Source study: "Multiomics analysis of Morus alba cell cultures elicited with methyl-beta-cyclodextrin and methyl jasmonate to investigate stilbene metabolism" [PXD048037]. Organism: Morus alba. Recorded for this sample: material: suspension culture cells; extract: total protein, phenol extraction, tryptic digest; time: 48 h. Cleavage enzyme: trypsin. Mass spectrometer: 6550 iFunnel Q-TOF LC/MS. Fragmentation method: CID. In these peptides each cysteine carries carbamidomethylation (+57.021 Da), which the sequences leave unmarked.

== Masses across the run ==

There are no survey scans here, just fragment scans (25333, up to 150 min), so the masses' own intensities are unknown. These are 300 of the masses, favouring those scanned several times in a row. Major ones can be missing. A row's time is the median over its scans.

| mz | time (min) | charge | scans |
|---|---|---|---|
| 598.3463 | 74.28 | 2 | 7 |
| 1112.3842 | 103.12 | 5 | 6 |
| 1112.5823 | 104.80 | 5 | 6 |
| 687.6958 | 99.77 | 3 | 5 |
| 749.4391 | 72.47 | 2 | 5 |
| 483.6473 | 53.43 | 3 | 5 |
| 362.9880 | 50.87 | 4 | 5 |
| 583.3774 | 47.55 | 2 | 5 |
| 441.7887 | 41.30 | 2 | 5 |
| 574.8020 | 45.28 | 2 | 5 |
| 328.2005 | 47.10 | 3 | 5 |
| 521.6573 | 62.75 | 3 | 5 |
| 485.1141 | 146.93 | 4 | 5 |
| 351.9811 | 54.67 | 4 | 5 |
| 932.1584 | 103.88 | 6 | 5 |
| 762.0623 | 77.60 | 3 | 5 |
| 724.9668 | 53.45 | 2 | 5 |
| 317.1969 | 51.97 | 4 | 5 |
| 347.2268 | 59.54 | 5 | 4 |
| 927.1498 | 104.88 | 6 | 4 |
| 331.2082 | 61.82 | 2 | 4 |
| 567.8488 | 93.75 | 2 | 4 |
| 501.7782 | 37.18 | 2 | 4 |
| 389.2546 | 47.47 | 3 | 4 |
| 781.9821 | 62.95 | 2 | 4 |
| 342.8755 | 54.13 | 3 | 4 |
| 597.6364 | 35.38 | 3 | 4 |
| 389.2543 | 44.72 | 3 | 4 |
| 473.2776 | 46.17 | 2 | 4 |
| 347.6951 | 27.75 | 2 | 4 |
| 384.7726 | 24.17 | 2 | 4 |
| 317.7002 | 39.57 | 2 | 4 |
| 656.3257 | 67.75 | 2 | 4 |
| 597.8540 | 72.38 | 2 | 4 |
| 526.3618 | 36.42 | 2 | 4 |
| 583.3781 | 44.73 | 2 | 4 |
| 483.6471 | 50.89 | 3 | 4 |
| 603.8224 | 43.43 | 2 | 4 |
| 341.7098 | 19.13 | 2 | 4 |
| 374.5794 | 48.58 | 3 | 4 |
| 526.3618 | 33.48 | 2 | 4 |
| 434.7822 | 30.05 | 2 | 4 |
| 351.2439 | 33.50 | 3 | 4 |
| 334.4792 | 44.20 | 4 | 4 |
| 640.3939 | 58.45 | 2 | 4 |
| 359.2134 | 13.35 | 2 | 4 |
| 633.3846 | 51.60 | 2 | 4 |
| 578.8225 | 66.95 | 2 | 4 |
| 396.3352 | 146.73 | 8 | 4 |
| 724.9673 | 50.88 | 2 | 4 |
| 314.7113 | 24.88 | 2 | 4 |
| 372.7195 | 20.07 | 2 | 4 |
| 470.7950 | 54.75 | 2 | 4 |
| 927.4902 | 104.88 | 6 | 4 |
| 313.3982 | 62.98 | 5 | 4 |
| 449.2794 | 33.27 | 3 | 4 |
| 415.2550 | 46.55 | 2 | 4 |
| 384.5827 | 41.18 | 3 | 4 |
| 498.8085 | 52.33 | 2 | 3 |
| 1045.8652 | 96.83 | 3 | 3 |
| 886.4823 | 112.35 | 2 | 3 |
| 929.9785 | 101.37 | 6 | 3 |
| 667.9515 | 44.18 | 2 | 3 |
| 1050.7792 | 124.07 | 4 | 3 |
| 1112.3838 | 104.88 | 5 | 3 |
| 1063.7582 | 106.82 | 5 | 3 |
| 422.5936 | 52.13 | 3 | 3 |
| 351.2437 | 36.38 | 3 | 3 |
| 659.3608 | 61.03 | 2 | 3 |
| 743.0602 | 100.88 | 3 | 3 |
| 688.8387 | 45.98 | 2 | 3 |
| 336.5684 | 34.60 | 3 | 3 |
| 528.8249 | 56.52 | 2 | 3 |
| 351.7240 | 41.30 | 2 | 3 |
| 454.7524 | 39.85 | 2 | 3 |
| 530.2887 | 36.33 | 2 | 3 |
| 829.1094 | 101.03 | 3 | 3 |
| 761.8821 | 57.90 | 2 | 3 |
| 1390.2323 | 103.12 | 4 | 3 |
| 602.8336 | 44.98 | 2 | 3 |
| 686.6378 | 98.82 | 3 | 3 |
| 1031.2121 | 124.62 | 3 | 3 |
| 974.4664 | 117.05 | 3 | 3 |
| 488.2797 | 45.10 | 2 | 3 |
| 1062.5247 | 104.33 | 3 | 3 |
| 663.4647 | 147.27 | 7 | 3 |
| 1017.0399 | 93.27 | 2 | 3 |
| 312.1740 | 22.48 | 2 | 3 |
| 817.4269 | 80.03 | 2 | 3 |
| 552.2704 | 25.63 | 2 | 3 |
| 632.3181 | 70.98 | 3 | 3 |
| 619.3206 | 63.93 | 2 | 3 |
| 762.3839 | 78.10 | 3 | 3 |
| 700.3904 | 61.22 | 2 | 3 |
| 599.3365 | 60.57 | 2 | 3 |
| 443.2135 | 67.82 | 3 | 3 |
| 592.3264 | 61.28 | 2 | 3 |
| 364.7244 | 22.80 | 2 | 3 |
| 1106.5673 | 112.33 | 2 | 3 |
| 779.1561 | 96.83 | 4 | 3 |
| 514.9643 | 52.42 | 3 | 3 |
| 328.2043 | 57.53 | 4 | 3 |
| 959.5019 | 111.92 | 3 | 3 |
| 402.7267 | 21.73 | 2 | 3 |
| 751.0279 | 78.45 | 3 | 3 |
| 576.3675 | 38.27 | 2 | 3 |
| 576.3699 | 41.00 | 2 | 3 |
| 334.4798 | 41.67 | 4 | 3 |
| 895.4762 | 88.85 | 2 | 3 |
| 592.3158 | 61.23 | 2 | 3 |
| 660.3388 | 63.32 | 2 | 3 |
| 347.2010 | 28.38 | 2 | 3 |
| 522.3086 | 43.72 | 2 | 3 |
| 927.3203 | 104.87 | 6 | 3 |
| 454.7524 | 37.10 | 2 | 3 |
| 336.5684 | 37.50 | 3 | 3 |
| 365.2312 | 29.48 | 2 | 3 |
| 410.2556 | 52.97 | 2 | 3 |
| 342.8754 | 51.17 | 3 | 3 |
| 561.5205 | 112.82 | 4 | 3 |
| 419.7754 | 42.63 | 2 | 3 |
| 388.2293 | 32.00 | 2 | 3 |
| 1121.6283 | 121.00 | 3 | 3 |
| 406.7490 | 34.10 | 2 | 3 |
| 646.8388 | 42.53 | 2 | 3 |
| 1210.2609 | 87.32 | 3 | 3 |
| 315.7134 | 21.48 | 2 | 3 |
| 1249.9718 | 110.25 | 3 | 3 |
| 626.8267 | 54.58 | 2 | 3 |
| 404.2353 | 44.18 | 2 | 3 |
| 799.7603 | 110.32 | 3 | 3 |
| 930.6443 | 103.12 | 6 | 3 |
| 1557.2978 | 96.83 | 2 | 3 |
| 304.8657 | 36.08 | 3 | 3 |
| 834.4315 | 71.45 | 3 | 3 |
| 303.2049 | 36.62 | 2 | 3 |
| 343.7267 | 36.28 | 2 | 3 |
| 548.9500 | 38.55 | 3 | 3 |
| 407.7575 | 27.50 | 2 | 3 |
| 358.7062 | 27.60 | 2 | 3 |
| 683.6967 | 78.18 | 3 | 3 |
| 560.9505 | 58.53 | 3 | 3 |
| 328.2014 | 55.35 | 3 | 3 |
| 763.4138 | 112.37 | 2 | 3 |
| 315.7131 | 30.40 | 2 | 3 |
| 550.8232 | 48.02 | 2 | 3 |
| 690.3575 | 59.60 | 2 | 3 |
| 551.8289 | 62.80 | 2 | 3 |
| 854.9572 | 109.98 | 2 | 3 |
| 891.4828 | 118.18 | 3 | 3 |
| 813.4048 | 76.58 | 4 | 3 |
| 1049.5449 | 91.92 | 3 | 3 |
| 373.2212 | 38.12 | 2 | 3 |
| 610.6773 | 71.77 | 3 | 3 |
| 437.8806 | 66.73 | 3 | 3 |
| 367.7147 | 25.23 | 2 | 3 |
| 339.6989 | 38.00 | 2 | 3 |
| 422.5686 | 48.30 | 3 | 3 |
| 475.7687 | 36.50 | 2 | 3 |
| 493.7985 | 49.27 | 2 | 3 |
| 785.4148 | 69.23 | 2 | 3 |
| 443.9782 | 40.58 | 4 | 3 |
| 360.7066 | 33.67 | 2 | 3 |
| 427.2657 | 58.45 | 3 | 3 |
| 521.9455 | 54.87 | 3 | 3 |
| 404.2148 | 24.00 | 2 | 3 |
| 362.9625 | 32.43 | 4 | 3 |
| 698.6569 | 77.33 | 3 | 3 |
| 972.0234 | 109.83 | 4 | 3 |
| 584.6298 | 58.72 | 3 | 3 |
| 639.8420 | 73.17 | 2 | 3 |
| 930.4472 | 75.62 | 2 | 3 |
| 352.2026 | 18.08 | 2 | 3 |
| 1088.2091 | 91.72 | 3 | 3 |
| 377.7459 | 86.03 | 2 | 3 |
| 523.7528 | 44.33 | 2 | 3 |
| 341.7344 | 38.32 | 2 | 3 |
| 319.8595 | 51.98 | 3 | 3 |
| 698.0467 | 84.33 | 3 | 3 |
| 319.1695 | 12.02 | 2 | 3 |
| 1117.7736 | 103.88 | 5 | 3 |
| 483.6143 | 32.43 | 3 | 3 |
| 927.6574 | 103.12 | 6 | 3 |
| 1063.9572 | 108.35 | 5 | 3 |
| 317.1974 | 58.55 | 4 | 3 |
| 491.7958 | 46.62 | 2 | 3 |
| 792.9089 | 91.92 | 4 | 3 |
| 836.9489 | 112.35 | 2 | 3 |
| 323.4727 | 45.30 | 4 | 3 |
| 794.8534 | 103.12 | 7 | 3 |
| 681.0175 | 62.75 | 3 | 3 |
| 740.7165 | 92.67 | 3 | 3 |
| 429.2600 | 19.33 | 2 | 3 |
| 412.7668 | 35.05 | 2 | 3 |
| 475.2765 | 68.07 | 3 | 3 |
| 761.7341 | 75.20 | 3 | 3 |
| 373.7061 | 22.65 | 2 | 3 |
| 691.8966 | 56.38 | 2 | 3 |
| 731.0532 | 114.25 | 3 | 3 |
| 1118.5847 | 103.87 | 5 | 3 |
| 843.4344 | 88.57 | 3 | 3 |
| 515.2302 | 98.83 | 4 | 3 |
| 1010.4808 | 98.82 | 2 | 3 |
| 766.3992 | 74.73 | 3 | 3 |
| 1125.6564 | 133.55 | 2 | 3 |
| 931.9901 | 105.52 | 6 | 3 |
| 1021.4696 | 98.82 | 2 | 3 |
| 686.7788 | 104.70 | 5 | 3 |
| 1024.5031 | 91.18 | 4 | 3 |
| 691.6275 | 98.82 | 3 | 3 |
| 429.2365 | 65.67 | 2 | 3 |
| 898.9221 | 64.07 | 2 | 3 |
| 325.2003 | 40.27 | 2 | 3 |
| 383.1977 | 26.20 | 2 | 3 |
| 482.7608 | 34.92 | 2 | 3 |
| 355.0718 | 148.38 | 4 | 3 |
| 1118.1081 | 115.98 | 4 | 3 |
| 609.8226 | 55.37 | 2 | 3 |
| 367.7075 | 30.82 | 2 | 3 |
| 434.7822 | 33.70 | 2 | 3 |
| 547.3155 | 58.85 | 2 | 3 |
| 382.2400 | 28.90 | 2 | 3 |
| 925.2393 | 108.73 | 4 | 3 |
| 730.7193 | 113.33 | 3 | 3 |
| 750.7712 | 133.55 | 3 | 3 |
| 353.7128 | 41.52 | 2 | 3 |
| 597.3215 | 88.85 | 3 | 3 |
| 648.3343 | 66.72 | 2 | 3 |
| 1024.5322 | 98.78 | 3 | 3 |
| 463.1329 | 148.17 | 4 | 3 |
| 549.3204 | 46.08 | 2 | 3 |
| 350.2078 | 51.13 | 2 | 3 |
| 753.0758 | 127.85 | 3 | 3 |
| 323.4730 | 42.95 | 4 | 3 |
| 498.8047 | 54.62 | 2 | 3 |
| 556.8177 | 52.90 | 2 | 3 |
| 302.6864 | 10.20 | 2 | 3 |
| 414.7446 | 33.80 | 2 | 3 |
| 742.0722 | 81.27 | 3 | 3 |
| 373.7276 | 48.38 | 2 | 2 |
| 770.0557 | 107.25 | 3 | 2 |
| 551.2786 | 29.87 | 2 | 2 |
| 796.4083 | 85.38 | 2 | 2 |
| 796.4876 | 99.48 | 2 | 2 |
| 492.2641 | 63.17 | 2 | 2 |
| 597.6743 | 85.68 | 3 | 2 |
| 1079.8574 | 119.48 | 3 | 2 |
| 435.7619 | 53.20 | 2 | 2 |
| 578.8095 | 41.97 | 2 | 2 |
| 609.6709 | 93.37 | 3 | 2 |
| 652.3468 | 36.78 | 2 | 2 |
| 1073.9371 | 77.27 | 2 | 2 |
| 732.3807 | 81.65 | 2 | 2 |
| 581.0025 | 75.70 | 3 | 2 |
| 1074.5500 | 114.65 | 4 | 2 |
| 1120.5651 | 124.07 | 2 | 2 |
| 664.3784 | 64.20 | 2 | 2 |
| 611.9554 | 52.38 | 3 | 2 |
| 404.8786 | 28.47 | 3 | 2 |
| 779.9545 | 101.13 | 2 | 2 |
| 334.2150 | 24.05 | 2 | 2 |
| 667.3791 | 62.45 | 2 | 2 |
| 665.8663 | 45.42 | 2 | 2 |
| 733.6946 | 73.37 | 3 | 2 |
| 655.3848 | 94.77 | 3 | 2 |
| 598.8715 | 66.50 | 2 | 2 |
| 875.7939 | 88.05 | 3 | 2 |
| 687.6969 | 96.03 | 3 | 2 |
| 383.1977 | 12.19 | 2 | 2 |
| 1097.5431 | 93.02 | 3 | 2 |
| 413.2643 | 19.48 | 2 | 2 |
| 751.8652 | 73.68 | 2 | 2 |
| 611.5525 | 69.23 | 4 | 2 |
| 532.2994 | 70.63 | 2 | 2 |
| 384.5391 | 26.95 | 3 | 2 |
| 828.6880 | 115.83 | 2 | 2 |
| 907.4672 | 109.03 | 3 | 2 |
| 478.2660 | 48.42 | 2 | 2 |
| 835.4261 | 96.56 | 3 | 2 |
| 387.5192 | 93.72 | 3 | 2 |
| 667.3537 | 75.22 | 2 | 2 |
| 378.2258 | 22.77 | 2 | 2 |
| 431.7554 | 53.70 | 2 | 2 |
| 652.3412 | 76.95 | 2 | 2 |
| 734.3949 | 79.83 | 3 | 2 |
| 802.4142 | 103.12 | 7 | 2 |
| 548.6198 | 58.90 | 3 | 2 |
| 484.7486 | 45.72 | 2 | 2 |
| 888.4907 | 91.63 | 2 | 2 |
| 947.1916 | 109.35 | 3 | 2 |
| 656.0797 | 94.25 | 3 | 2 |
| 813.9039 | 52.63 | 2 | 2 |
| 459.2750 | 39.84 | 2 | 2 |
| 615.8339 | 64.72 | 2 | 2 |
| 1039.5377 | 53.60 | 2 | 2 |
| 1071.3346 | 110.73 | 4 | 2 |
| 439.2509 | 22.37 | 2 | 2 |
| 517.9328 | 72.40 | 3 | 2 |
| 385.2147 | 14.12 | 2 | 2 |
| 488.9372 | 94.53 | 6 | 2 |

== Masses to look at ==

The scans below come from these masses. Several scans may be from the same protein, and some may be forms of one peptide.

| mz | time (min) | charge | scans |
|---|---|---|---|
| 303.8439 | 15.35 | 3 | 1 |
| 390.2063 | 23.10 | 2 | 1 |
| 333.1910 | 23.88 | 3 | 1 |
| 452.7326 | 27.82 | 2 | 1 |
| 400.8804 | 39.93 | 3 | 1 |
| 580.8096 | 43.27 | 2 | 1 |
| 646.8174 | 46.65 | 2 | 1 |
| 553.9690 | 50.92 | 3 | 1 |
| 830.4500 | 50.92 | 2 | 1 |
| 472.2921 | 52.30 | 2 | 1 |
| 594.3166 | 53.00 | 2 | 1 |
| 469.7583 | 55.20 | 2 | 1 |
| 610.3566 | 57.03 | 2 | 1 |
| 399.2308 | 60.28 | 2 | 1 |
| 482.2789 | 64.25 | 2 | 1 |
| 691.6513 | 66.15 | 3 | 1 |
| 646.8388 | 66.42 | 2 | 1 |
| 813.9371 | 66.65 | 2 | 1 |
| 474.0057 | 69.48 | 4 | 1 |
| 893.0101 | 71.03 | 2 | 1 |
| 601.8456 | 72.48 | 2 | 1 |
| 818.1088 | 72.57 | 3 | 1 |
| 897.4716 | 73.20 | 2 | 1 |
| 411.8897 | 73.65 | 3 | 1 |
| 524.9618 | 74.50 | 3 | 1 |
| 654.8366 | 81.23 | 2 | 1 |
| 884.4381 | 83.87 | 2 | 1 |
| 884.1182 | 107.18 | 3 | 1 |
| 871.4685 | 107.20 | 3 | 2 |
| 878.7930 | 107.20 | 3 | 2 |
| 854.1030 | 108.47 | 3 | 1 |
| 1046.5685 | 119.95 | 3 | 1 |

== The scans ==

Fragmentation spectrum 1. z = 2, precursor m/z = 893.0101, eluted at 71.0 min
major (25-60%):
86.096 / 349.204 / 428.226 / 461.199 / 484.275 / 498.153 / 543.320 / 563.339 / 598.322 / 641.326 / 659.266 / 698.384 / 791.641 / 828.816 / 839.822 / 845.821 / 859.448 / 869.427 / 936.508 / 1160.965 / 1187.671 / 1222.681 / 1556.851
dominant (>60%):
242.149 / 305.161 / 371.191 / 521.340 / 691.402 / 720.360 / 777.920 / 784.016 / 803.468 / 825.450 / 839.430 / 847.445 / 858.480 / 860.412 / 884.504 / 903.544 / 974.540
Likeliest peptide: LQELNNAVLVQTLTTK (0.99)
Source protein: E1 ubiquitin-activating enzyme (L484_011695, W9QQR2, Morus notabilis)
Interpreted peaks:
| m/z | ion |
|---|---|
| 371.191 | b3 |
| 691.402 | y6 |
| 242.149 | b2 |
| 884.504 | p-NH3 2+ |
| 903.544 | y8 |
| 349.204 | y3 |
| 484.275 | b4 |
| 598.322 | b5 |
| 563.339 | y5 |
| 86.096 | immonium L/I |
| 1222.681 | b11 |

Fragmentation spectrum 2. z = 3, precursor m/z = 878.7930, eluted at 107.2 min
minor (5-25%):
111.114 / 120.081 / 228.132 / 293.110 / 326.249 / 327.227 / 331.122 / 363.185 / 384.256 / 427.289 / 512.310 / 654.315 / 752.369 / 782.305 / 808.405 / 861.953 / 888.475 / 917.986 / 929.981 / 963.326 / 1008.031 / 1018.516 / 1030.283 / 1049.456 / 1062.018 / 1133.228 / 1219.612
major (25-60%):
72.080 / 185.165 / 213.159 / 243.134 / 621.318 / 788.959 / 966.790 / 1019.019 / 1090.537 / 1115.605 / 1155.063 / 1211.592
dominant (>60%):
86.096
Likeliest peptide: VILEGSPESPLDFIQVQIANVESK, carrying a sodium ion in place of a proton (+21.982 Da) at an undetermined site (0.40); else anything else (0.60)
Source protein: D-3-phosphoglycerate dehydrogenase (L484_027470, W9RY65, Morus notabilis), if the peptide is right
Interpreted peaks:
| m/z | ion |
|---|---|
| 86.096 | immonium L/I |
| 213.159 | b2 |
| 185.165 | a2 |
| 72.080 | immonium V |
| 1019.019 | y18 2+ M+1 |
| 1155.063 | y21 2+ |
| 243.134 | int(LE) |
| 1211.592 | y22 2+ |
| 1090.537 | y20 2+ |
| 1115.605 | y10 |
| 1018.516 | y18 2+ |
| 326.249 | b3 |
| 363.185 | y3 |
| 1062.018 | y19 2+ |
| 888.475 | y8 |
| 120.081 | immonium F |
| 861.953 | y15 2+ |
| 228.132 | int(QV) |
| 512.310 | b5 |

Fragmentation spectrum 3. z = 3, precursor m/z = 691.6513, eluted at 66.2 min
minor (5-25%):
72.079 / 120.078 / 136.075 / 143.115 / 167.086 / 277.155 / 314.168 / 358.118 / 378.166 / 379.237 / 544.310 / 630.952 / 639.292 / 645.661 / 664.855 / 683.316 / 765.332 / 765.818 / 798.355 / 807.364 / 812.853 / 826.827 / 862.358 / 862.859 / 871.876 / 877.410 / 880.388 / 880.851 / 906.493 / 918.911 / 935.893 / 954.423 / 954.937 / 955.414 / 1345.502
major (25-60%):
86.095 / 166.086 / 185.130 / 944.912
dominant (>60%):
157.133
Likeliest peptide: AIEFNDYCHNHQPPIAF (0.85); else anything else (0.15)
Source protein: E1 ubiquitin-activating enzyme (L484_011695, W9QQR2, Morus notabilis)
Interpreted peaks:
| m/z | ion |
|---|---|
| 157.133 | a2 |
| 185.130 | b2 |
| 944.912 | y15 2+ |
| 86.095 | immonium L/I |
| 166.086 | y1 |
| 918.911 | b15 2+ |
| 880.388 | y14 2+ |
| 120.078 | immonium F |
| 314.168 | b3 |
| 954.423 | b16 2+ |
| 862.859 | b14 2+ M+1 |
| 544.310 | y5 |
| 935.893 | y15-H2O 2+ |
| 862.358 | b14 2+ |
| 136.075 | immonium Y |
| 871.876 | y14-NH3 2+ |

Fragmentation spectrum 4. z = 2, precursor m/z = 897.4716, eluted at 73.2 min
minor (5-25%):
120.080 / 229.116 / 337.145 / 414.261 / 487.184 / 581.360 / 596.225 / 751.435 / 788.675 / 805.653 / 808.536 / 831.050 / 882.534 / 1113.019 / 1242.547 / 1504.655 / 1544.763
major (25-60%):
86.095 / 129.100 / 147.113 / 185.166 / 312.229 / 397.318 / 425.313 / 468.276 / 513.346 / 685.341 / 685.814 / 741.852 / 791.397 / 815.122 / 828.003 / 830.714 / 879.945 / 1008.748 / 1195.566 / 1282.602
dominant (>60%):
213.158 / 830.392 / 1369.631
Likeliest peptide: LVVLSSPSVVEECFTK (0.90)
Source protein: Cytochrome P450 81D1 (L484_009303, W9R990, Morus notabilis)
Interpreted peaks:
| m/z | ion |
|---|---|
| 213.158 | b2 |
| 1369.631 | y12 |
| 185.166 | a2 |
| 397.318 | a4 |
| 86.095 | immonium L/I |
| 312.229 | b3 |
| 1195.566 | y10 |
| 425.313 | b4 |
| 147.113 | y1 |
| 791.397 | y14 2+ |
| 1282.602 | y11 |
| 882.534 | b9 |
| 120.080 | immonium F |

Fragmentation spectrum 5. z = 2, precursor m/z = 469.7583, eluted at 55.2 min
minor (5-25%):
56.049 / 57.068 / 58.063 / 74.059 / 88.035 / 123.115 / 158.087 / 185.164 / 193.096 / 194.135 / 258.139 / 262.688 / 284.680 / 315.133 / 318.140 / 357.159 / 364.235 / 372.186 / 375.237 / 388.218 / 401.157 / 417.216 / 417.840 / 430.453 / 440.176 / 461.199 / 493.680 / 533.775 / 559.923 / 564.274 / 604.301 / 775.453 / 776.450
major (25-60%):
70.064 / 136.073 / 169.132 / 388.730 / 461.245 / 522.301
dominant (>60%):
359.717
Likeliest peptide: YGPVFSLR (0.98)
Source protein: Cytochrome P450 81D1 (L484_009303, W9R990, Morus notabilis)
Interpreted peaks:
| m/z | ion |
|---|---|
| 359.717 | y6 2+ |
| 522.301 | y4 |
| 70.064 | immonium P |
| 136.073 | immonium Y |
| 461.245 | p-NH3 2+ |
| 775.453 | y7 |
| 417.216 | b4 |
| 318.140 | b3 |
| 193.096 | a2 |
| 375.237 | y3 |
| 564.274 | b5 |

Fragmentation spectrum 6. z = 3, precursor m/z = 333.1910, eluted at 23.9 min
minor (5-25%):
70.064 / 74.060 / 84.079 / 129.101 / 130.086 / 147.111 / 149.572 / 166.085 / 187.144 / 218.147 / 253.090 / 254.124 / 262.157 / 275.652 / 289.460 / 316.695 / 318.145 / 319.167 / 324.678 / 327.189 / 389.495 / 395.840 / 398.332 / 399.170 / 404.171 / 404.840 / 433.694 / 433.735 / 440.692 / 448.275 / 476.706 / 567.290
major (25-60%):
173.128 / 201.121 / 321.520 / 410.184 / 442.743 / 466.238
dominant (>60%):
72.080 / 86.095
Likeliest peptide: IDHALSTIK (0.85); else anything else (0.15)
Source protein: Methylenetetrahydrofolate reductase (L484_024666, W9R4J3, Morus notabilis)
Interpreted peaks:
| m/z | ion |
|---|---|
| 86.095 | immonium L/I |
| 442.743 | y8 2+ |
| 201.121 | a2 |
| 129.101 | y1-H2O |
| 433.735 | y8-H2O 2+ |
| 275.652 | b5 2+ |
| 147.111 | y1 |
| 130.086 | y1-NH3 |
| 74.060 | y1 2+ |
| 448.275 | y4 |
| 327.189 | p-H2O 3+ |
| 84.079 | immonium K-NH3 |
| 319.167 | b6 2+ |

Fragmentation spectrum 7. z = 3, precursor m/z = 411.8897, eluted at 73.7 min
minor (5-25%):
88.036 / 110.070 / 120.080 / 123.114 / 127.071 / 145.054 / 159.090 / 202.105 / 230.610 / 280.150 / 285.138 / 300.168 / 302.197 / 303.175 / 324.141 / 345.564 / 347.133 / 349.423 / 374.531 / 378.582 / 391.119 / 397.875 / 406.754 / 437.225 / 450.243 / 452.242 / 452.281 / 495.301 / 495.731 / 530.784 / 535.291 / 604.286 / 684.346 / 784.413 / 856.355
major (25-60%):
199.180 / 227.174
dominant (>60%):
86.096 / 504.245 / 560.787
Likeliest peptide: LLWHFSFGAR (0.99)
Source protein: E1 ubiquitin-activating enzyme (L484_011695, W9QQR2, Morus notabilis)
Interpreted peaks:
| m/z | ion |
|---|---|
| 86.096 | immonium L/I |
| 504.245 | y8 2+ |
| 560.787 | y9 2+ |
| 199.180 | a2 |
| 227.174 | b2 |
| 303.175 | y3 |
| 684.346 | y6 |
| 159.090 | immonium W |
| 495.731 | y8-NH3 2+ |
| 120.080 | immonium F |
| 450.243 | y4 |
| 300.168 | int(LW) |
| 110.070 | immonium H |
| 784.413 | b6 |

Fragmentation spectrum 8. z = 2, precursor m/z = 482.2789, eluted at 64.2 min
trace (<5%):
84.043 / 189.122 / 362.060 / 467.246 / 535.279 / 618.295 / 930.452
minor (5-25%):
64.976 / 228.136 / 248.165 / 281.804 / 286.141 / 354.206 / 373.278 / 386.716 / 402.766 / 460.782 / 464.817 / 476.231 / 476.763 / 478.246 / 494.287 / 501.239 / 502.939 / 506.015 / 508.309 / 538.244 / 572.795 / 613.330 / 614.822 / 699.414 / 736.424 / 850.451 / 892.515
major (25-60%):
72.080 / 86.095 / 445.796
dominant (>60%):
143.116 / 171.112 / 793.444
Likeliest peptide: AVGLDFLTK (0.95)
Source protein: D-cysteine desulfhydrase (L484_019346, W9QZC4, Morus notabilis)
Interpreted peaks:
| m/z | ion |
|---|---|
| 143.116 | a2 |
| 171.112 | b2 |
| 793.444 | y7 |
| 86.095 | immonium L/I |
| 72.080 | immonium V |
| 736.424 | y6 |
| 286.141 | int(GLD) |
| 248.165 | y2 |
| 228.136 | b3 |
| 508.309 | y4 |
| 892.515 | y8 |

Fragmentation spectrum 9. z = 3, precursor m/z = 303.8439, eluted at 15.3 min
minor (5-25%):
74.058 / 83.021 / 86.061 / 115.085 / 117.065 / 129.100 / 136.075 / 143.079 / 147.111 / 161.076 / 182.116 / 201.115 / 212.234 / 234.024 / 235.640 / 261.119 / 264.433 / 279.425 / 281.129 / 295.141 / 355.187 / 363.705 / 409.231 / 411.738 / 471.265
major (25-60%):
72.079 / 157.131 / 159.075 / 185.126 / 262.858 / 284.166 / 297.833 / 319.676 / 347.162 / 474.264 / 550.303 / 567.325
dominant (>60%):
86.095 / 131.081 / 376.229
Likeliest peptide: SALAPHVSK (0.99)
Source protein: Uncharacterized protein (L484_019891, W9SHW3, Morus notabilis)
Interpreted peaks:
| m/z | ion |
|---|---|
| 376.229 | y7 2+ |
| 86.095 | immonium L/I |
| 131.081 | a2 |
| 284.166 | y5 2+ |
| 159.075 | b2 |
| 567.325 | y5 |
| 72.079 | immonium V |
| 550.303 | y5-NH3 |
| 235.640 | y4 2+ |
| 147.111 | y1 |
| 411.738 | y8 2+ |

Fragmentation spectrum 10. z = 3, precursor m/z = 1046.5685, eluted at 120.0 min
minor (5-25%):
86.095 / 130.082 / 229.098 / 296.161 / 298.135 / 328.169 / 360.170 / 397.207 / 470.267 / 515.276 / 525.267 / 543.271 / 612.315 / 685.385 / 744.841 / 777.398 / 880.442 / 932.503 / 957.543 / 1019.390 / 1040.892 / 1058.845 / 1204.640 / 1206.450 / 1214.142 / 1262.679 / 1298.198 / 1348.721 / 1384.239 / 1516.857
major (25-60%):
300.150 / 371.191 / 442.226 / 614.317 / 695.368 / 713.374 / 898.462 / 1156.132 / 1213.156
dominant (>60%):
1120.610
Likeliest peptide: GELAATAVNAPMVPAEVLTELKPFVELAEK (0.90)
Source protein: D-3-phosphoglycerate dehydrogenase (L484_027470, W9RY65, Morus notabilis)
Interpreted peaks:
| m/z | ion |
|---|---|
| 1120.610 | y20 2+ |
| 614.317 | b7 |
| 1213.156 | y22 2+ |
| 713.374 | b8 |
| 695.368 | b8-H2O |
| 1156.132 | y21 2+ |
| 442.226 | b5 |
| 300.150 | b3 |
| 371.191 | b4 |
| 898.462 | b10 |
| 1040.892 | p-NH3 3+ |
| 1262.679 | y23 2+ |
| 86.095 | immonium L/I |
| 397.207 | int(VPAE) |
| 543.271 | b6 |
| 932.503 | y8 |
| 1298.198 | y24 2+ |
| 229.098 | int(PM) |
| 328.169 | int(PMV) |
| 1384.239 | y26 2+ |
| 880.442 | b10-H2O |
| 515.276 | a6 |
| 685.385 | a8 |
| 1516.857 | y13 |
| 1204.640 | y22-NH3 2+ |
| 1348.721 | y25 2+ |
| 525.267 | b6-H2O |

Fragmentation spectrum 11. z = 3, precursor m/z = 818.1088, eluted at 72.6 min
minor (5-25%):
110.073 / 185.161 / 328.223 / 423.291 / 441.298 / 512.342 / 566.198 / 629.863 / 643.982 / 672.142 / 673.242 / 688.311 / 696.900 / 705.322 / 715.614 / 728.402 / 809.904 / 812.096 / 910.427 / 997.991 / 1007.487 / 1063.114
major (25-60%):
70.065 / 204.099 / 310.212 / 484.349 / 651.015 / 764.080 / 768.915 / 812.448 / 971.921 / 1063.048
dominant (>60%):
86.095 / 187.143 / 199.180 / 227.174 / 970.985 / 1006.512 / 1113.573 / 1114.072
Likeliest peptide: LITIAGNINESLGDGRLEDINPK (0.60); else anything else (0.40)
Source protein: E1 ubiquitin-activating enzyme (L484_011695, W9QQR2, Morus notabilis), if the peptide is right
Interpreted peaks:
| m/z | ion |
|---|---|
| 1114.072 | y21 2+ M+1 |
| 199.180 | a2 |
| 970.985 | y18 2+ |
| 227.174 | b2 |
| 86.095 | immonium L/I |
| 1006.512 | y19 2+ |
| 1113.573 | y21 2+ |
| 310.212 | b3-H2O |
| 484.349 | a5 |
| 70.065 | immonium P |
| 1063.048 | y20 2+ |
| 512.342 | b5 |
| 328.223 | b3 |
| 423.291 | b4-H2O |
| 997.991 | y19-NH3 2+ |
| 812.096 | p-H2O 3+ |

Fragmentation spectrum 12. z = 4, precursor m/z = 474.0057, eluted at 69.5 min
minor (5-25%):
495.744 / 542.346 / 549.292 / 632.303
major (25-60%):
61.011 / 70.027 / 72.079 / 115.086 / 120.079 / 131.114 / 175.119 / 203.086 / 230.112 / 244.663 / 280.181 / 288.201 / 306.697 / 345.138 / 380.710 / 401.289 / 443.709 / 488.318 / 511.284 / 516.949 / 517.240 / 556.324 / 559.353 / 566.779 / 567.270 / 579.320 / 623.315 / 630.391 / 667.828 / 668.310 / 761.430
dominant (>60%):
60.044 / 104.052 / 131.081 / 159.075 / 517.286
Likeliest peptide: SAADPGHLHFVMAASILR (0.90)
Source protein: E1 ubiquitin-activating enzyme (L484_011695, W9QQR2, Morus notabilis)
Interpreted peaks:
| m/z | ion |
|---|---|
| 131.081 | a2 |
| 159.075 | b2 |
| 104.052 | immonium M |
| 60.044 | a1 |
| 517.286 | y14 3+ M+1 |
| 288.201 | y2 |
| 559.353 | y5 |
| 488.318 | y4 |
| 175.119 | y1 |
| 516.949 | y14 3+ |
| 120.079 | immonium F |
| 630.391 | y6 |
| 517.240 | b10 2+ |
| 566.779 | b11 2+ |
| 443.709 | b9 2+ |
| 72.079 | immonium V |
| 761.430 | y7 |
| 345.138 | b4 |
| 280.181 | y5 2+ |
| 401.289 | y3 |
| 230.112 | b3 |
| 306.697 | y6-H2O 2+ |
| 667.828 | b13 2+ |
| 244.663 | y4 2+ |
| 632.303 | b12 2+ |

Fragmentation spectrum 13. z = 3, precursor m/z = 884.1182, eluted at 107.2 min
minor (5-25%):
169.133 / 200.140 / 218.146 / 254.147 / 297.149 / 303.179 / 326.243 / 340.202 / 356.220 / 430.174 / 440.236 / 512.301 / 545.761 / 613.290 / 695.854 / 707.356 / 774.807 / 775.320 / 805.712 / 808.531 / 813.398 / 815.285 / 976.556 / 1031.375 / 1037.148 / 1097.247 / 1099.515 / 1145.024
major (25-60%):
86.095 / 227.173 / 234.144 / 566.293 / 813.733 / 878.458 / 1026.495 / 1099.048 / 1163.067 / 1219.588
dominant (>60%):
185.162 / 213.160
Likeliest peptide: no reliable match

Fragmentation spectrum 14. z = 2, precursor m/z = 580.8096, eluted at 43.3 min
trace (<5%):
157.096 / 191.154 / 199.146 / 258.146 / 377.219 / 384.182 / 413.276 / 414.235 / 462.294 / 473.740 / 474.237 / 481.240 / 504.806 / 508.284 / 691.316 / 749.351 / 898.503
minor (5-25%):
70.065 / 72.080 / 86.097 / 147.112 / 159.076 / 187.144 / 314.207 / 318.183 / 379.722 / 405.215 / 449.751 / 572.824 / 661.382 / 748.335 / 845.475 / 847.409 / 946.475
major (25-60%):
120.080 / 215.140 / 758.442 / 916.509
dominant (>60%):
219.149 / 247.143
Likeliest peptide: TIVVGGSEGWR (0.90)
Source protein: Phytocyanin domain-containing protein (L484_026102, W9R807, Morus notabilis)
Interpreted peaks:
| m/z | ion |
|---|---|
| 215.140 | b2 |
| 187.144 | a2 |
| 72.080 | immonium V |
| 748.335 | y7 |
| 314.207 | b3 |
| 847.409 | y8 |
| 946.475 | y9 |
| 86.097 | immonium L/I |
| 413.276 | b4 |
| 691.316 | y6 |
| 474.237 | y9 2+ M+1 |
| 473.740 | y9 2+ |

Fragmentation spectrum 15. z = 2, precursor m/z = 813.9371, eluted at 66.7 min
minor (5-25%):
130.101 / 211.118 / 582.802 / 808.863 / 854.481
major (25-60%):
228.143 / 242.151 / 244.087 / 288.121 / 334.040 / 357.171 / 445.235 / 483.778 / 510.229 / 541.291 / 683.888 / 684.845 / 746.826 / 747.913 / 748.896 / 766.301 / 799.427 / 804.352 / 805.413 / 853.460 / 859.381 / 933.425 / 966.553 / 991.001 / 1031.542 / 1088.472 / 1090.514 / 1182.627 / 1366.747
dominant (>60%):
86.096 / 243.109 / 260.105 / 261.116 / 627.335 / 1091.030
Likeliest peptide: ARPIMNAVLSEAIQN (0.99)
Source protein: Cytochrome P450 81D1 (L484_009303, W9R990, Morus notabilis)
Interpreted peaks:
| m/z | ion |
|---|---|
| 261.116 | y2 |
| 86.096 | immonium L/I |
| 627.335 | b12 2+ |
| 243.109 | y2-H2O |
| 805.413 | p-NH3 2+ |
| 1182.627 | b11 |
| 228.143 | b2 |
| 242.151 | int(IQ) |
| 966.553 | b9 |
| 747.913 | b14 2+ |
| 853.460 | b8 |
| 683.888 | b13 2+ |
| 1366.747 | b13 |
| 445.235 | y4 |
| 357.171 | y3-NH3 |
| 483.778 | b9 2+ |
| 211.118 | b2-NH3 |

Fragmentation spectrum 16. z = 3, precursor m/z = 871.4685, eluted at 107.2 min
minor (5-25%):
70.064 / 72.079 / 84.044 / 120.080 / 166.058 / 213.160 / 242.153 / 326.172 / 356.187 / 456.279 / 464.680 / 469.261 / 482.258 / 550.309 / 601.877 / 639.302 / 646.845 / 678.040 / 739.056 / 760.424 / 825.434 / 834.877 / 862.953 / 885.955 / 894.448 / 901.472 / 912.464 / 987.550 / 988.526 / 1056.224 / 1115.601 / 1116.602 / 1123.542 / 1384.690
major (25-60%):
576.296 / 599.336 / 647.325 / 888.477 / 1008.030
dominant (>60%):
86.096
Likeliest peptide: VILEGSPESPLDFIQVQIANVESK (0.90)
Source protein: D-3-phosphoglycerate dehydrogenase (L484_027470, W9RY65, Morus notabilis)
Interpreted peaks:
| m/z | ion |
|---|---|
| 86.096 | immonium L/I |
| 647.325 | y6 |
| 576.296 | y5 |
| 599.336 | b6 |
| 888.477 | y8 |
| 84.044 | immonium E-H2O |
| 213.160 | b2 |
| 912.464 | b9 |
| 760.424 | y7 |
| 987.550 | y9 |
| 825.434 | b8 |
| 1116.602 | y10 M+1 |
| 72.079 | immonium V |
| 70.064 | immonium P |
| 120.080 | immonium F |
| 1115.601 | y10 |
| 885.955 | y16-NH3 2+ |
| 894.448 | b9-H2O |
| 1384.690 | b13 |
| 326.172 | int(PLD) |

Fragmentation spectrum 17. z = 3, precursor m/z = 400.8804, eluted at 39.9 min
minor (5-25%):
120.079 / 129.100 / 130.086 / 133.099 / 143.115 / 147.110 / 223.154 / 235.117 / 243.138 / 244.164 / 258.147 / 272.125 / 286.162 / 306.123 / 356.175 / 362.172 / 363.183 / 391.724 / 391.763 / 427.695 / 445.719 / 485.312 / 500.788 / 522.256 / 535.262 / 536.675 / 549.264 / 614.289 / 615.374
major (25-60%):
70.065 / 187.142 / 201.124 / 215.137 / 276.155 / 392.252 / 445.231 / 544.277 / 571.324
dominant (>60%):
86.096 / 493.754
Likeliest peptide: ITPHLFTDEK (0.90)
Source protein: Putative methionine--tRNA ligase (L484_011249, W9RLU8, Morus notabilis)
Interpreted peaks:
| m/z | ion |
|---|---|
| 86.096 | immonium L/I |
| 493.754 | y8 2+ |
| 187.142 | a2 |
| 276.155 | y2 |
| 215.137 | b2 |
| 544.277 | y9 2+ |
| 445.231 | y7 2+ |
| 70.065 | immonium P |
| 258.147 | y2-H2O |
| 120.079 | immonium F |
| 130.086 | y1-NH3 |
| 535.262 | y9-H2O 2+ |

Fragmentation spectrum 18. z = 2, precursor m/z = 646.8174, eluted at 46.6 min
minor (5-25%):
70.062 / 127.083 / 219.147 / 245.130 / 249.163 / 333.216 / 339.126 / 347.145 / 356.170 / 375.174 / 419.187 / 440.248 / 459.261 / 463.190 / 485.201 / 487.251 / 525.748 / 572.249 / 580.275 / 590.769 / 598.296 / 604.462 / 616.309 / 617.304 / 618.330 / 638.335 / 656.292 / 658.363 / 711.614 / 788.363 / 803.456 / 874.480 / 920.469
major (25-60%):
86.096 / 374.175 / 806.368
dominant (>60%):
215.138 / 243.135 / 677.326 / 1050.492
Likeliest peptide: LEMLEPCSSVK (0.99)
Source protein: Cysteine synthase (L484_006184, W9QVD8, Morus notabilis)
Interpreted peaks:
| m/z | ion |
|---|---|
| 677.326 | y6 |
| 215.138 | a2 |
| 243.135 | b2 |
| 1050.492 | y9 |
| 86.096 | immonium L/I |
| 806.368 | y7 |
| 374.175 | b3 |
| 487.251 | b4 |
| 616.309 | b5 |
| 70.062 | immonium P |
| 459.261 | a4 |
| 580.275 | y5 |
| 788.363 | y7-H2O |
| 333.216 | y3 |
| 525.748 | y9 2+ |
| 356.170 | b3-H2O |
| 245.130 | int(ML) |
| 598.296 | b5-H2O |

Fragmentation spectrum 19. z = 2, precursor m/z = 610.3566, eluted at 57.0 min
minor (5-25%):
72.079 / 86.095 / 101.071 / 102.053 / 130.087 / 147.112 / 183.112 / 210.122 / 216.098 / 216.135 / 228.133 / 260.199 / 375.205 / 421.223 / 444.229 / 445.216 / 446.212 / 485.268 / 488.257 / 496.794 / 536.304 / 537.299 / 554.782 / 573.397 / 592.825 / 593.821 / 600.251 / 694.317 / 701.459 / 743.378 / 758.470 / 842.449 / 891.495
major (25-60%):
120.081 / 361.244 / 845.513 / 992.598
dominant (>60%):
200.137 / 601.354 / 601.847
Likeliest peptide: QVFSGQIVTLK (0.99)
Source protein: 4-hydroxy-4-methyl-2-oxoglutarate aldolase (L484_015139, W9SHH1, Morus notabilis)
Interpreted peaks:
| m/z | ion |
|---|---|
| 601.354 | p-H2O 2+ |
| 200.137 | a2 |
| 601.847 | p-NH3 2+ |
| 120.081 | immonium F |
| 845.513 | y8 |
| 361.244 | y3 |
| 72.079 | immonium V |
| 573.397 | y5 |
| 147.112 | y1 |
| 228.133 | b2 |
| 86.095 | immonium L/I |
| 101.071 | a1 |
| 758.470 | y7 |
| 210.122 | b2-H2O |
| 496.794 | y9 2+ |
| 445.216 | b4-NH3 |
| 260.199 | y2 |
| 743.378 | b7-NH3 |
| 130.087 | y1-NH3 |
| 375.205 | b3 |
| 444.229 | b4-H2O |
| 701.459 | y6 |
| 842.449 | b8-NH3 |

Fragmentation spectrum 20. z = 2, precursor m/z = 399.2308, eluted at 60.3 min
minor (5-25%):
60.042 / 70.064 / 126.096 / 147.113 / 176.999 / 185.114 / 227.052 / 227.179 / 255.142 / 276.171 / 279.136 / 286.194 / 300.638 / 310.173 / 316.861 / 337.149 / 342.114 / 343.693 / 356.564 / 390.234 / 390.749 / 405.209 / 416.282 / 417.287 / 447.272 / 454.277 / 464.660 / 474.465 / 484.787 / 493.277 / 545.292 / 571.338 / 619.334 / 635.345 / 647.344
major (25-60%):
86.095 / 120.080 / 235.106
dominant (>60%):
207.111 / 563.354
Likeliest peptide: SFFGIVK (0.75); else anything else (0.25)
Source protein: protein disulfide-isomerase (L484_026206, W9R659, Morus notabilis), if the peptide is right
Interpreted peaks:
| m/z | ion |
|---|---|
| 207.111 | a2 |
| 563.354 | y5 |
| 235.106 | b2 |
| 120.080 | immonium F |
| 86.095 | immonium L/I |
| 416.282 | y4 |
| 390.234 | p-H2O 2+ |
| 147.113 | y1 |

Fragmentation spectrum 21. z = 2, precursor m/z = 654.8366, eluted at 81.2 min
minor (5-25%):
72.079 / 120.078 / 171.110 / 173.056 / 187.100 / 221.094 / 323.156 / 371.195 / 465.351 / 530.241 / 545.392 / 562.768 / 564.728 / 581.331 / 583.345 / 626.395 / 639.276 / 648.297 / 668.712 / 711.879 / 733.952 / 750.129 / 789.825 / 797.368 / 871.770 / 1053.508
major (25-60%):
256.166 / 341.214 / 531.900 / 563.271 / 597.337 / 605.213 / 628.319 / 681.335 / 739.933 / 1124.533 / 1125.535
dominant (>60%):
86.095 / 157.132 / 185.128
Likeliest peptide: AIADGSLLDFMR (0.90)
Source protein: a variant or close relative of phosphoenolpyruvate carboxylase (L484_010342, W9RNP2, Morus notabilis)
Interpreted peaks:
| m/z | ion |
|---|---|
| 157.132 | a2 |
| 86.095 | immonium L/I |
| 185.128 | b2 |
| 1125.535 | y10 M+1 |
| 1124.533 | y10 |
| 256.166 | b3 |
| 681.335 | y5 |
| 628.319 | b7 |
| 1053.508 | y9 |
| 120.078 | immonium F |
| 173.056 | int(DG) |
| 371.195 | b4 |
| 562.768 | y10 2+ |

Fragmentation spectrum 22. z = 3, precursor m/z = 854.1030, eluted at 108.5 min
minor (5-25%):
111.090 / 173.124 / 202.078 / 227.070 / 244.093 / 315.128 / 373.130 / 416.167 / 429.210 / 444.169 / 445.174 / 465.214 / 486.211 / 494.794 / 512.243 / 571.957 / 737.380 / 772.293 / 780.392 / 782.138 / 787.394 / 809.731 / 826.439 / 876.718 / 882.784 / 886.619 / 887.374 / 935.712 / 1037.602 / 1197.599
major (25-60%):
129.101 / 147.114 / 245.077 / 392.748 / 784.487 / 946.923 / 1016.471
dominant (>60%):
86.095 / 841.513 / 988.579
Likeliest peptide: no confident match

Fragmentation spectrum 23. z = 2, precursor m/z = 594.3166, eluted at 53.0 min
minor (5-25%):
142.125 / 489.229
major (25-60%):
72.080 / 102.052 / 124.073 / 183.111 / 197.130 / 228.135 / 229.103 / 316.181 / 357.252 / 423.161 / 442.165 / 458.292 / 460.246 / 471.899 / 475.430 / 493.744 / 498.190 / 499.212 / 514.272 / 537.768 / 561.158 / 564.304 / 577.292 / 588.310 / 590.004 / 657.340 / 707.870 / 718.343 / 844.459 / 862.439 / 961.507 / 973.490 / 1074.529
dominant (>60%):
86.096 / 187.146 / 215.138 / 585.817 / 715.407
Likeliest peptide: LTEEWATPLK (0.99)
Source protein: Methylenetetrahydrofolate reductase (L484_024666, W9R4J3, Morus notabilis)
Interpreted peaks:
| m/z | ion |
|---|---|
| 215.138 | b2 |
| 86.096 | immonium L/I |
| 187.146 | a2 |
| 715.407 | y6 |
| 585.817 | p-NH3 2+ |
| 197.130 | b2-H2O |
| 537.768 | y9 2+ |
| 316.181 | a3 |
| 458.292 | y4 |
| 1074.529 | y9 |
| 844.459 | y7 |
| 973.490 | y8 |
| 357.252 | y3 |

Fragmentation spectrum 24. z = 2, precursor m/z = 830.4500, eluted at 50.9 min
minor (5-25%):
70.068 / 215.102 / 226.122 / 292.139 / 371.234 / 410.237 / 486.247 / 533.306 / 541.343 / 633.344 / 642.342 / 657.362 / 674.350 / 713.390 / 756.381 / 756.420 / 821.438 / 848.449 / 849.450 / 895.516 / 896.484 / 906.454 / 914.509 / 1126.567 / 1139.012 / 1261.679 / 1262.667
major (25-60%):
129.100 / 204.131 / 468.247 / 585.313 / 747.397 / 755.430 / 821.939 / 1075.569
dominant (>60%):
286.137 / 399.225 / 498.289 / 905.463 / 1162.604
Likeliest peptide: VDALVSGIGTGGTVTGAGK (0.99)
Source protein: Cysteine synthase (L484_006184, W9QVD8, Morus notabilis)
Interpreted peaks:
| m/z | ion |
|---|---|
| 1162.604 | y14 |
| 498.289 | b5 |
| 286.137 | b3 |
| 399.225 | b4 |
| 905.463 | y11 |
| 129.100 | y1-H2O |
| 755.430 | b8 |
| 1075.569 | y13 |
| 747.397 | y9 |
| 204.131 | y2 |
| 585.313 | b6 |
| 821.939 | p-NH3 2+ |
| 642.342 | b7 |
| 633.344 | y7 |
| 821.438 | p-H2O 2+ |
| 848.449 | y10 |
| 1261.679 | y15 |
| 215.102 | b2 |

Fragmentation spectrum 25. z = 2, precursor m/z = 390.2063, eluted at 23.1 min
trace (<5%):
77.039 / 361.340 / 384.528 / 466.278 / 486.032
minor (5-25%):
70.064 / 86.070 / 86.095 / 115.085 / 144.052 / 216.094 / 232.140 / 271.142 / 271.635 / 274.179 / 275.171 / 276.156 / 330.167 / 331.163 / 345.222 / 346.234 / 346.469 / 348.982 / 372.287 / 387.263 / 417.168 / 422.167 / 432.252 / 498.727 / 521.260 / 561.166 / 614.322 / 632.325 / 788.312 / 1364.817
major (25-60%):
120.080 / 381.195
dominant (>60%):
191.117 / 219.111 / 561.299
Likeliest peptide: FASELGR (0.90)
Source protein: E1 ubiquitin-activating enzyme (L484_011695, W9QQR2, Morus notabilis)
Interpreted peaks:
| m/z | ion |
|---|---|
| 219.111 | b2 |
| 191.117 | a2 |
| 561.299 | y5 |
| 120.080 | immonium F |
| 381.195 | p-H2O 2+ |
| 632.325 | y6 |
| 232.140 | y2 |
| 345.222 | y3 |
| 417.168 | b4-H2O |
| 86.095 | immonium L/I |
| 614.322 | y6-H2O |

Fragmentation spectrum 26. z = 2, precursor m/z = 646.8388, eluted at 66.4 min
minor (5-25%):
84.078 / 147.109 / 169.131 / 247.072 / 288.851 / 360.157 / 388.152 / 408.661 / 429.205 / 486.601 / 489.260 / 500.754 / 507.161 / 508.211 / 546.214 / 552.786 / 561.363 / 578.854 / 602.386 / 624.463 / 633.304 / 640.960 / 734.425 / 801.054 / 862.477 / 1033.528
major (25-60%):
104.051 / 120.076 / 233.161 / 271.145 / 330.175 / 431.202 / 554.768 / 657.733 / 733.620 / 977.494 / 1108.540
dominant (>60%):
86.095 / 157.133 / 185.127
Likeliest peptide: ALMDEMAVIATK (0.90)
Source protein: phosphoenolpyruvate carboxylase (L484_010342, W9RNP2, Morus notabilis)
Interpreted peaks:
| m/z | ion |
|---|---|
| 185.127 | b2 |
| 157.133 | a2 |
| 86.095 | immonium L/I |
| 1108.540 | y10 |
| 977.494 | y9 |
| 554.768 | y10 2+ |
| 104.051 | immonium M |
| 431.202 | b4 |
| 489.260 | y9 2+ |
| 507.161 | int(MDEM) |
| 602.386 | y6 |
| 862.477 | y8 |
| 360.157 | int(LMD) |

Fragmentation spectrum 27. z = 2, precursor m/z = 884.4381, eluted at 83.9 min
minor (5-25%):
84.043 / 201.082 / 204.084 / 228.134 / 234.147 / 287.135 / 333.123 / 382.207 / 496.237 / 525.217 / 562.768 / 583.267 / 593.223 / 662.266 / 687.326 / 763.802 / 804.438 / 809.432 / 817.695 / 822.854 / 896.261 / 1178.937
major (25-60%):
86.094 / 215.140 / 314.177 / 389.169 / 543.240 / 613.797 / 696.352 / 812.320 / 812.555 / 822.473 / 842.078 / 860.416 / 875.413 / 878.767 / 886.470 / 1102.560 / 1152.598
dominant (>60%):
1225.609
Likeliest peptide: EALNDPGDFLLSDFSK (0.90)
Source protein: E1 ubiquitin-activating enzyme (L484_011695, W9QQR2, Morus notabilis)
Interpreted peaks:
| m/z | ion |
|---|---|
| 1225.609 | y11 |
| 543.240 | b5 |
| 86.094 | immonium L/I |
| 696.352 | y6 |
| 314.177 | b3 |
| 875.413 | p-H2O 2+ |
| 496.237 | y4 |
| 809.432 | y7 |
| 583.267 | y5 |
| 234.147 | y2 |
| 84.043 | immonium E-H2O |

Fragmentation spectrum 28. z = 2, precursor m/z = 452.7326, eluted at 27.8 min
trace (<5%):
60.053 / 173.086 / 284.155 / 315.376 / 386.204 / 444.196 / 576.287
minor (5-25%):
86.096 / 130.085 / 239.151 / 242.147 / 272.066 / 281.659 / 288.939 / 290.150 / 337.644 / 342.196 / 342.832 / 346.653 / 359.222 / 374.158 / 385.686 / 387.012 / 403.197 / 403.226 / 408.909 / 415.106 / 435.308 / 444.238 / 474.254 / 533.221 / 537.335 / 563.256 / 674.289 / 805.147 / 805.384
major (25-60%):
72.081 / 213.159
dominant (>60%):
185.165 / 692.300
Likeliest peptide: VLECLDR (0.99)
Source protein: E1 ubiquitin-activating enzyme (L484_011695, W9QQR2, Morus notabilis)
Interpreted peaks:
| m/z | ion |
|---|---|
| 692.300 | y5 |
| 185.165 | a2 |
| 213.159 | b2 |
| 72.081 | immonium V |
| 563.256 | y4 |
| 805.384 | y6 |
| 86.096 | immonium L/I |
| 346.653 | y5 2+ |
| 337.644 | y5-H2O 2+ |
| 403.226 | y3 |
| 290.150 | y2 |
| 403.197 | y6 2+ |
| 674.289 | y5-H2O |
| 342.196 | b3 |
| 386.204 | y3-NH3 |

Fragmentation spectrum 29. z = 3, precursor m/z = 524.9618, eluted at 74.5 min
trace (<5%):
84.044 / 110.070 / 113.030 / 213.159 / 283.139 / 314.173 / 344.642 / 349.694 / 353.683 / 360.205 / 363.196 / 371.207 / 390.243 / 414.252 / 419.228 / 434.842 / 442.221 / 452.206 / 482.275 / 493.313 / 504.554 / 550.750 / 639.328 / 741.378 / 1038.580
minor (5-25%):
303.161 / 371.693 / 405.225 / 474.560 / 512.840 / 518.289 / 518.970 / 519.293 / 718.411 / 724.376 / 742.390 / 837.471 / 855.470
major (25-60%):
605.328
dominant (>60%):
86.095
Likeliest peptide: LHYLQSIISETLR (0.90)
Source protein: Cytochrome P450 81D1 (L484_009303, W9R990, Morus notabilis)
Interpreted peaks:
| m/z | ion |
|---|---|
| 86.095 | immonium L/I |
| 605.328 | y5 |
| 718.411 | y6 |
| 742.390 | b6 |
| 855.470 | b7 |
| 724.376 | b6-H2O |
| 371.693 | b6 2+ |
| 519.293 | p-NH3 3+ |
| 303.161 | y5 2+ |
| 837.471 | b7-H2O |
| 518.289 | y4 |
| 110.070 | immonium H |
| 84.044 | immonium E-H2O |
| 1038.580 | b9-NH3 |
| 419.228 | b7-H2O 2+ |

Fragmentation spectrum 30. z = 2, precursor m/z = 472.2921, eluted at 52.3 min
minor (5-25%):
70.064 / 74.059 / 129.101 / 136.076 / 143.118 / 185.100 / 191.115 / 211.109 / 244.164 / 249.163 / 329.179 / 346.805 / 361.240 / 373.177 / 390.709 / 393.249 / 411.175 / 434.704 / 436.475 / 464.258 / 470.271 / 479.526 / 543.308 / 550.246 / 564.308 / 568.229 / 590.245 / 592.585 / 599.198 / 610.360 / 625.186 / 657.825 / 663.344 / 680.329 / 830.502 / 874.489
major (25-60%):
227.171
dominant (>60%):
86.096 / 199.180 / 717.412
Likeliest peptide: IINELITK (0.35); else LLNELLTK (0.10); else anything else (0.55)
These differ only by I and L, which have the same mass.
Source protein: E1 ubiquitin-activating enzyme (L484_011695, W9QQR2, Morus notabilis), if the peptide is right
Interpreted peaks, taking the likeliest candidate:
| m/z | ion |
|---|---|
| 199.180 | a2 |
| 86.096 | immonium L/I |
| 717.412 | y6 |
| 830.502 | y7 |
| 361.240 | y3 |
| 129.101 | y1-H2O |
| 74.059 | immonium T |

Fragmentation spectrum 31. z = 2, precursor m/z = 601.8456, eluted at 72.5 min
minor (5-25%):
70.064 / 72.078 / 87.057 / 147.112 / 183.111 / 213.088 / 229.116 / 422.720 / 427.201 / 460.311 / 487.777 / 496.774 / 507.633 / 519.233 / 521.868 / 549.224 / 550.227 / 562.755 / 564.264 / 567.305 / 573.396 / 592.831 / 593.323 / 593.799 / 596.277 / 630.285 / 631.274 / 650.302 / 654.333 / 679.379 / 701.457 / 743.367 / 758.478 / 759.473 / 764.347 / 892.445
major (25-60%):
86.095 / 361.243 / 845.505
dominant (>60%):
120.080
Compared with scan 19, this peptide measures about 17.02 Da lighter. Shared peaks include that scan's y1, y3, y5, y6, y7 and y8.
Likeliest peptide: [Gln->pyro-Glu]-QVFSGQIVTLK (0.99)
Source protein: 4-hydroxy-4-methyl-2-oxoglutarate aldolase (L484_015139, W9SHH1, Morus notabilis)
Interpreted peaks:
| m/z | ion |
|---|---|
| 120.080 | immonium F |
| 86.095 | immonium L/I |
| 361.243 | y3 |
| 845.505 | y8 |
| 743.367 | b7 |
| 147.112 | y1 |
| 592.831 | p-H2O 2+ |
| 630.285 | b6 |
| 758.478 | y7 |
| 573.396 | y5 |
| 460.311 | y4 |
| 593.323 | p-NH3 2+ |
| 183.111 | a2 |
| 427.201 | b4-H2O |
| 72.078 | immonium V |
| 701.457 | y6 |

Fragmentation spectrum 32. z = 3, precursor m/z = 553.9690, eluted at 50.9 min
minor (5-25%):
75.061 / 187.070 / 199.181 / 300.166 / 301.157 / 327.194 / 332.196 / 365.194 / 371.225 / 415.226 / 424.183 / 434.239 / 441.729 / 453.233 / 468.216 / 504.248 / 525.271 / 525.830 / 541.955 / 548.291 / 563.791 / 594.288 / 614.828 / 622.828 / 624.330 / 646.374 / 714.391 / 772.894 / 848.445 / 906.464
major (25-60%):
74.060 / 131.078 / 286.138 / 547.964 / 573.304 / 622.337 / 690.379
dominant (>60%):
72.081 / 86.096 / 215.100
Same neutral mass as scan 24, in a different charge state and at about the same time. Shared peaks include scan 24's b2, b3 and y10.
Likeliest peptide: VDALVSGIGTGGTVTGAGK (0.90)
Source protein: Cysteine synthase (L484_006184, W9QVD8, Morus notabilis)
Interpreted peaks:
| m/z | ion |
|---|---|
| 72.081 | immonium V |
| 86.096 | immonium L/I |
| 215.100 | b2 |
| 286.138 | b3 |
| 622.337 | y15-H2O 2+ |
| 573.304 | y14-NH3 2+ |
| 74.060 | y1 2+ |
| 547.964 | p-H2O 3+ |
| 690.379 | y8 |
| 548.291 | p-NH3 3+ |
| 714.391 | y17-H2O 2+ |
| 453.233 | y11 2+ |
| 332.196 | y4 |
| 622.828 | y15-NH3 2+ |
| 624.330 | b7-H2O |
| 371.225 | int(ALVS) |
| 365.194 | y9-H2O 2+ |
| 415.226 | y5-H2O |
| 848.445 | y10 |
| 187.070 | int(DA) |

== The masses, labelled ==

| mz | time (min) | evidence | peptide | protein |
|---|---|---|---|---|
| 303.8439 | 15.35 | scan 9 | SALAPHVSK | Uncharacterized protein (W9SHW3) |
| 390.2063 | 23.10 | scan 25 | FASELGR | E1 ubiquitin-activating enzyme (W9QQR2) |
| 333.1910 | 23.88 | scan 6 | IDHALSTIK | Methylenetetrahydrofolate reductase (W9R4J3) |
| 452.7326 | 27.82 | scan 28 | VLECLDR | E1 ubiquitin-activating enzyme (W9QQR2) |
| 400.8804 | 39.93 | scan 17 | ITPHLFTDEK | Putative methionine--tRNA ligase (W9RLU8) |
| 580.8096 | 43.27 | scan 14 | TIVVGGSEGWR | Phytocyanin domain-containing protein (W9R807) |
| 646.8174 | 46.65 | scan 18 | LEMLEPCSSVK | Cysteine synthase (W9QVD8) |
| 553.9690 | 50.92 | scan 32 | VDALVSGIGTGGTVTGAGK | Cysteine synthase (W9QVD8) |
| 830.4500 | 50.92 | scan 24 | VDALVSGIGTGGTVTGAGK | Cysteine synthase (W9QVD8) |
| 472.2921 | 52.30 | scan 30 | IINELITK (only a guess) | E1 ubiquitin-activating enzyme (W9QQR2), if the peptide is right |
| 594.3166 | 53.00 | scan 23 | LTEEWATPLK | Methylenetetrahydrofolate reductase (W9R4J3) |
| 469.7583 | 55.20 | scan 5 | YGPVFSLR | Cytochrome P450 81D1 (W9R990) |
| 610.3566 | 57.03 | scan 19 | QVFSGQIVTLK | 4-hydroxy-4-methyl-2-oxoglutarate aldolase (W9SHH1) |
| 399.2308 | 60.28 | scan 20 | SFFGIVK (uncertain) | protein disulfide-isomerase (W9R659), if the peptide is right |
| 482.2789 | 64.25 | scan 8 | AVGLDFLTK | D-cysteine desulfhydrase (W9QZC4) |
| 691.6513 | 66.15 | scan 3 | AIEFNDYCHNHQPPIAF | E1 ubiquitin-activating enzyme (W9QQR2) |
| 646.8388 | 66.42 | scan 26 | ALMDEMAVIATK | phosphoenolpyruvate carboxylase (W9RNP2) |
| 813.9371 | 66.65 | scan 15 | ARPIMNAVLSEAIQN | Cytochrome P450 81D1 (W9R990) |
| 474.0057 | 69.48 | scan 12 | SAADPGHLHFVMAASILR | E1 ubiquitin-activating enzyme (W9QQR2) |
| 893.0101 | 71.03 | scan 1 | LQELNNAVLVQTLTTK | E1 ubiquitin-activating enzyme (W9QQR2) |
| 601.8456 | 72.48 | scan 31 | [Gln->pyro-Glu]-QVFSGQIVTLK | 4-hydroxy-4-methyl-2-oxoglutarate aldolase (W9SHH1) |
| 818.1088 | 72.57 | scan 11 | LITIAGNINESLGDGRLEDINPK (uncertain) | E1 ubiquitin-activating enzyme (W9QQR2), if the peptide is right |
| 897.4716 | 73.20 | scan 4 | LVVLSSPSVVEECFTK | Cytochrome P450 81D1 (W9R990) |
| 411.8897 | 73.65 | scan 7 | LLWHFSFGAR | E1 ubiquitin-activating enzyme (W9QQR2) |
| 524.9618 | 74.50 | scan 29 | LHYLQSIISETLR | Cytochrome P450 81D1 (W9R990) |
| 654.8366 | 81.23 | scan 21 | AIADGSLLDFMR | a variant or close relative of phosphoenolpyruvate carboxylase (W9RNP2) |
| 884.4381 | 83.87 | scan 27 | EALNDPGDFLLSDFSK | E1 ubiquitin-activating enzyme (W9QQR2) |
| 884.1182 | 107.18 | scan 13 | no label | - |
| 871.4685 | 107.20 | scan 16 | VILEGSPESPLDFIQVQIANVESK | D-3-phosphoglycerate dehydrogenase (W9RY65) |
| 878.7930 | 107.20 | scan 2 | VILEGSPESPLDFIQVQIANVESK and a sodium ion in place of a proton (+21.982 Da), position not fixed by the fragments (only a guess) | D-3-phosphoglycerate dehydrogenase (W9RY65), if the peptide is right |
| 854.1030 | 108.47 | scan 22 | no label | - |
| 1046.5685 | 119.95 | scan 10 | GELAATAVNAPMVPAEVLTELKPFVELAEK | D-3-phosphoglycerate dehydrogenase (W9RY65) |

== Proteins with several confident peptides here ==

- Scans 1, 3, 7, 12, 25, 27 and 28: 7 peptides of E1 ubiquitin-activating enzyme (L484_011695, W9QQR2, Morus notabilis). These scans cover residues 170-185, 207-223, 346-361, 378-384, 420-429, 728-734 and 792-809 of its 1093 residues. Scans 11 and 30 may belong here too.
- Scans 4, 5, 15 and 29: 4 peptides of Cytochrome P450 81D1 (L484_009303, W9R990, Morus notabilis). These scans cover residues 63-70, 76-91, 297-309 and 436-450 of its 450 residues.
- Scans 6 and 23: 2 peptides of Methylenetetrahydrofolate reductase (L484_024666, W9R4J3, Morus notabilis). These scans cover residues 91-99 and 338-347 of its 581 residues.
- Scans 10 and 16: 2 peptides of D-3-phosphoglycerate dehydrogenase (L484_027470, W9RY65, Morus notabilis). These scans cover residues 182-211 and 285-308 of its 420 residues. Scan 2 may belong here too.
- Scans 18, 24 and 32: 2 peptides of Cysteine synthase (L484_006184, W9QVD8, Morus notabilis). These scans cover residues 39-49 and 176-194 of its 325 residues.
- Scans 21 and 26: 2 peptides of phosphoenolpyruvate carboxylase (L484_010342, W9RNP2, Morus notabilis) or of its close relatives.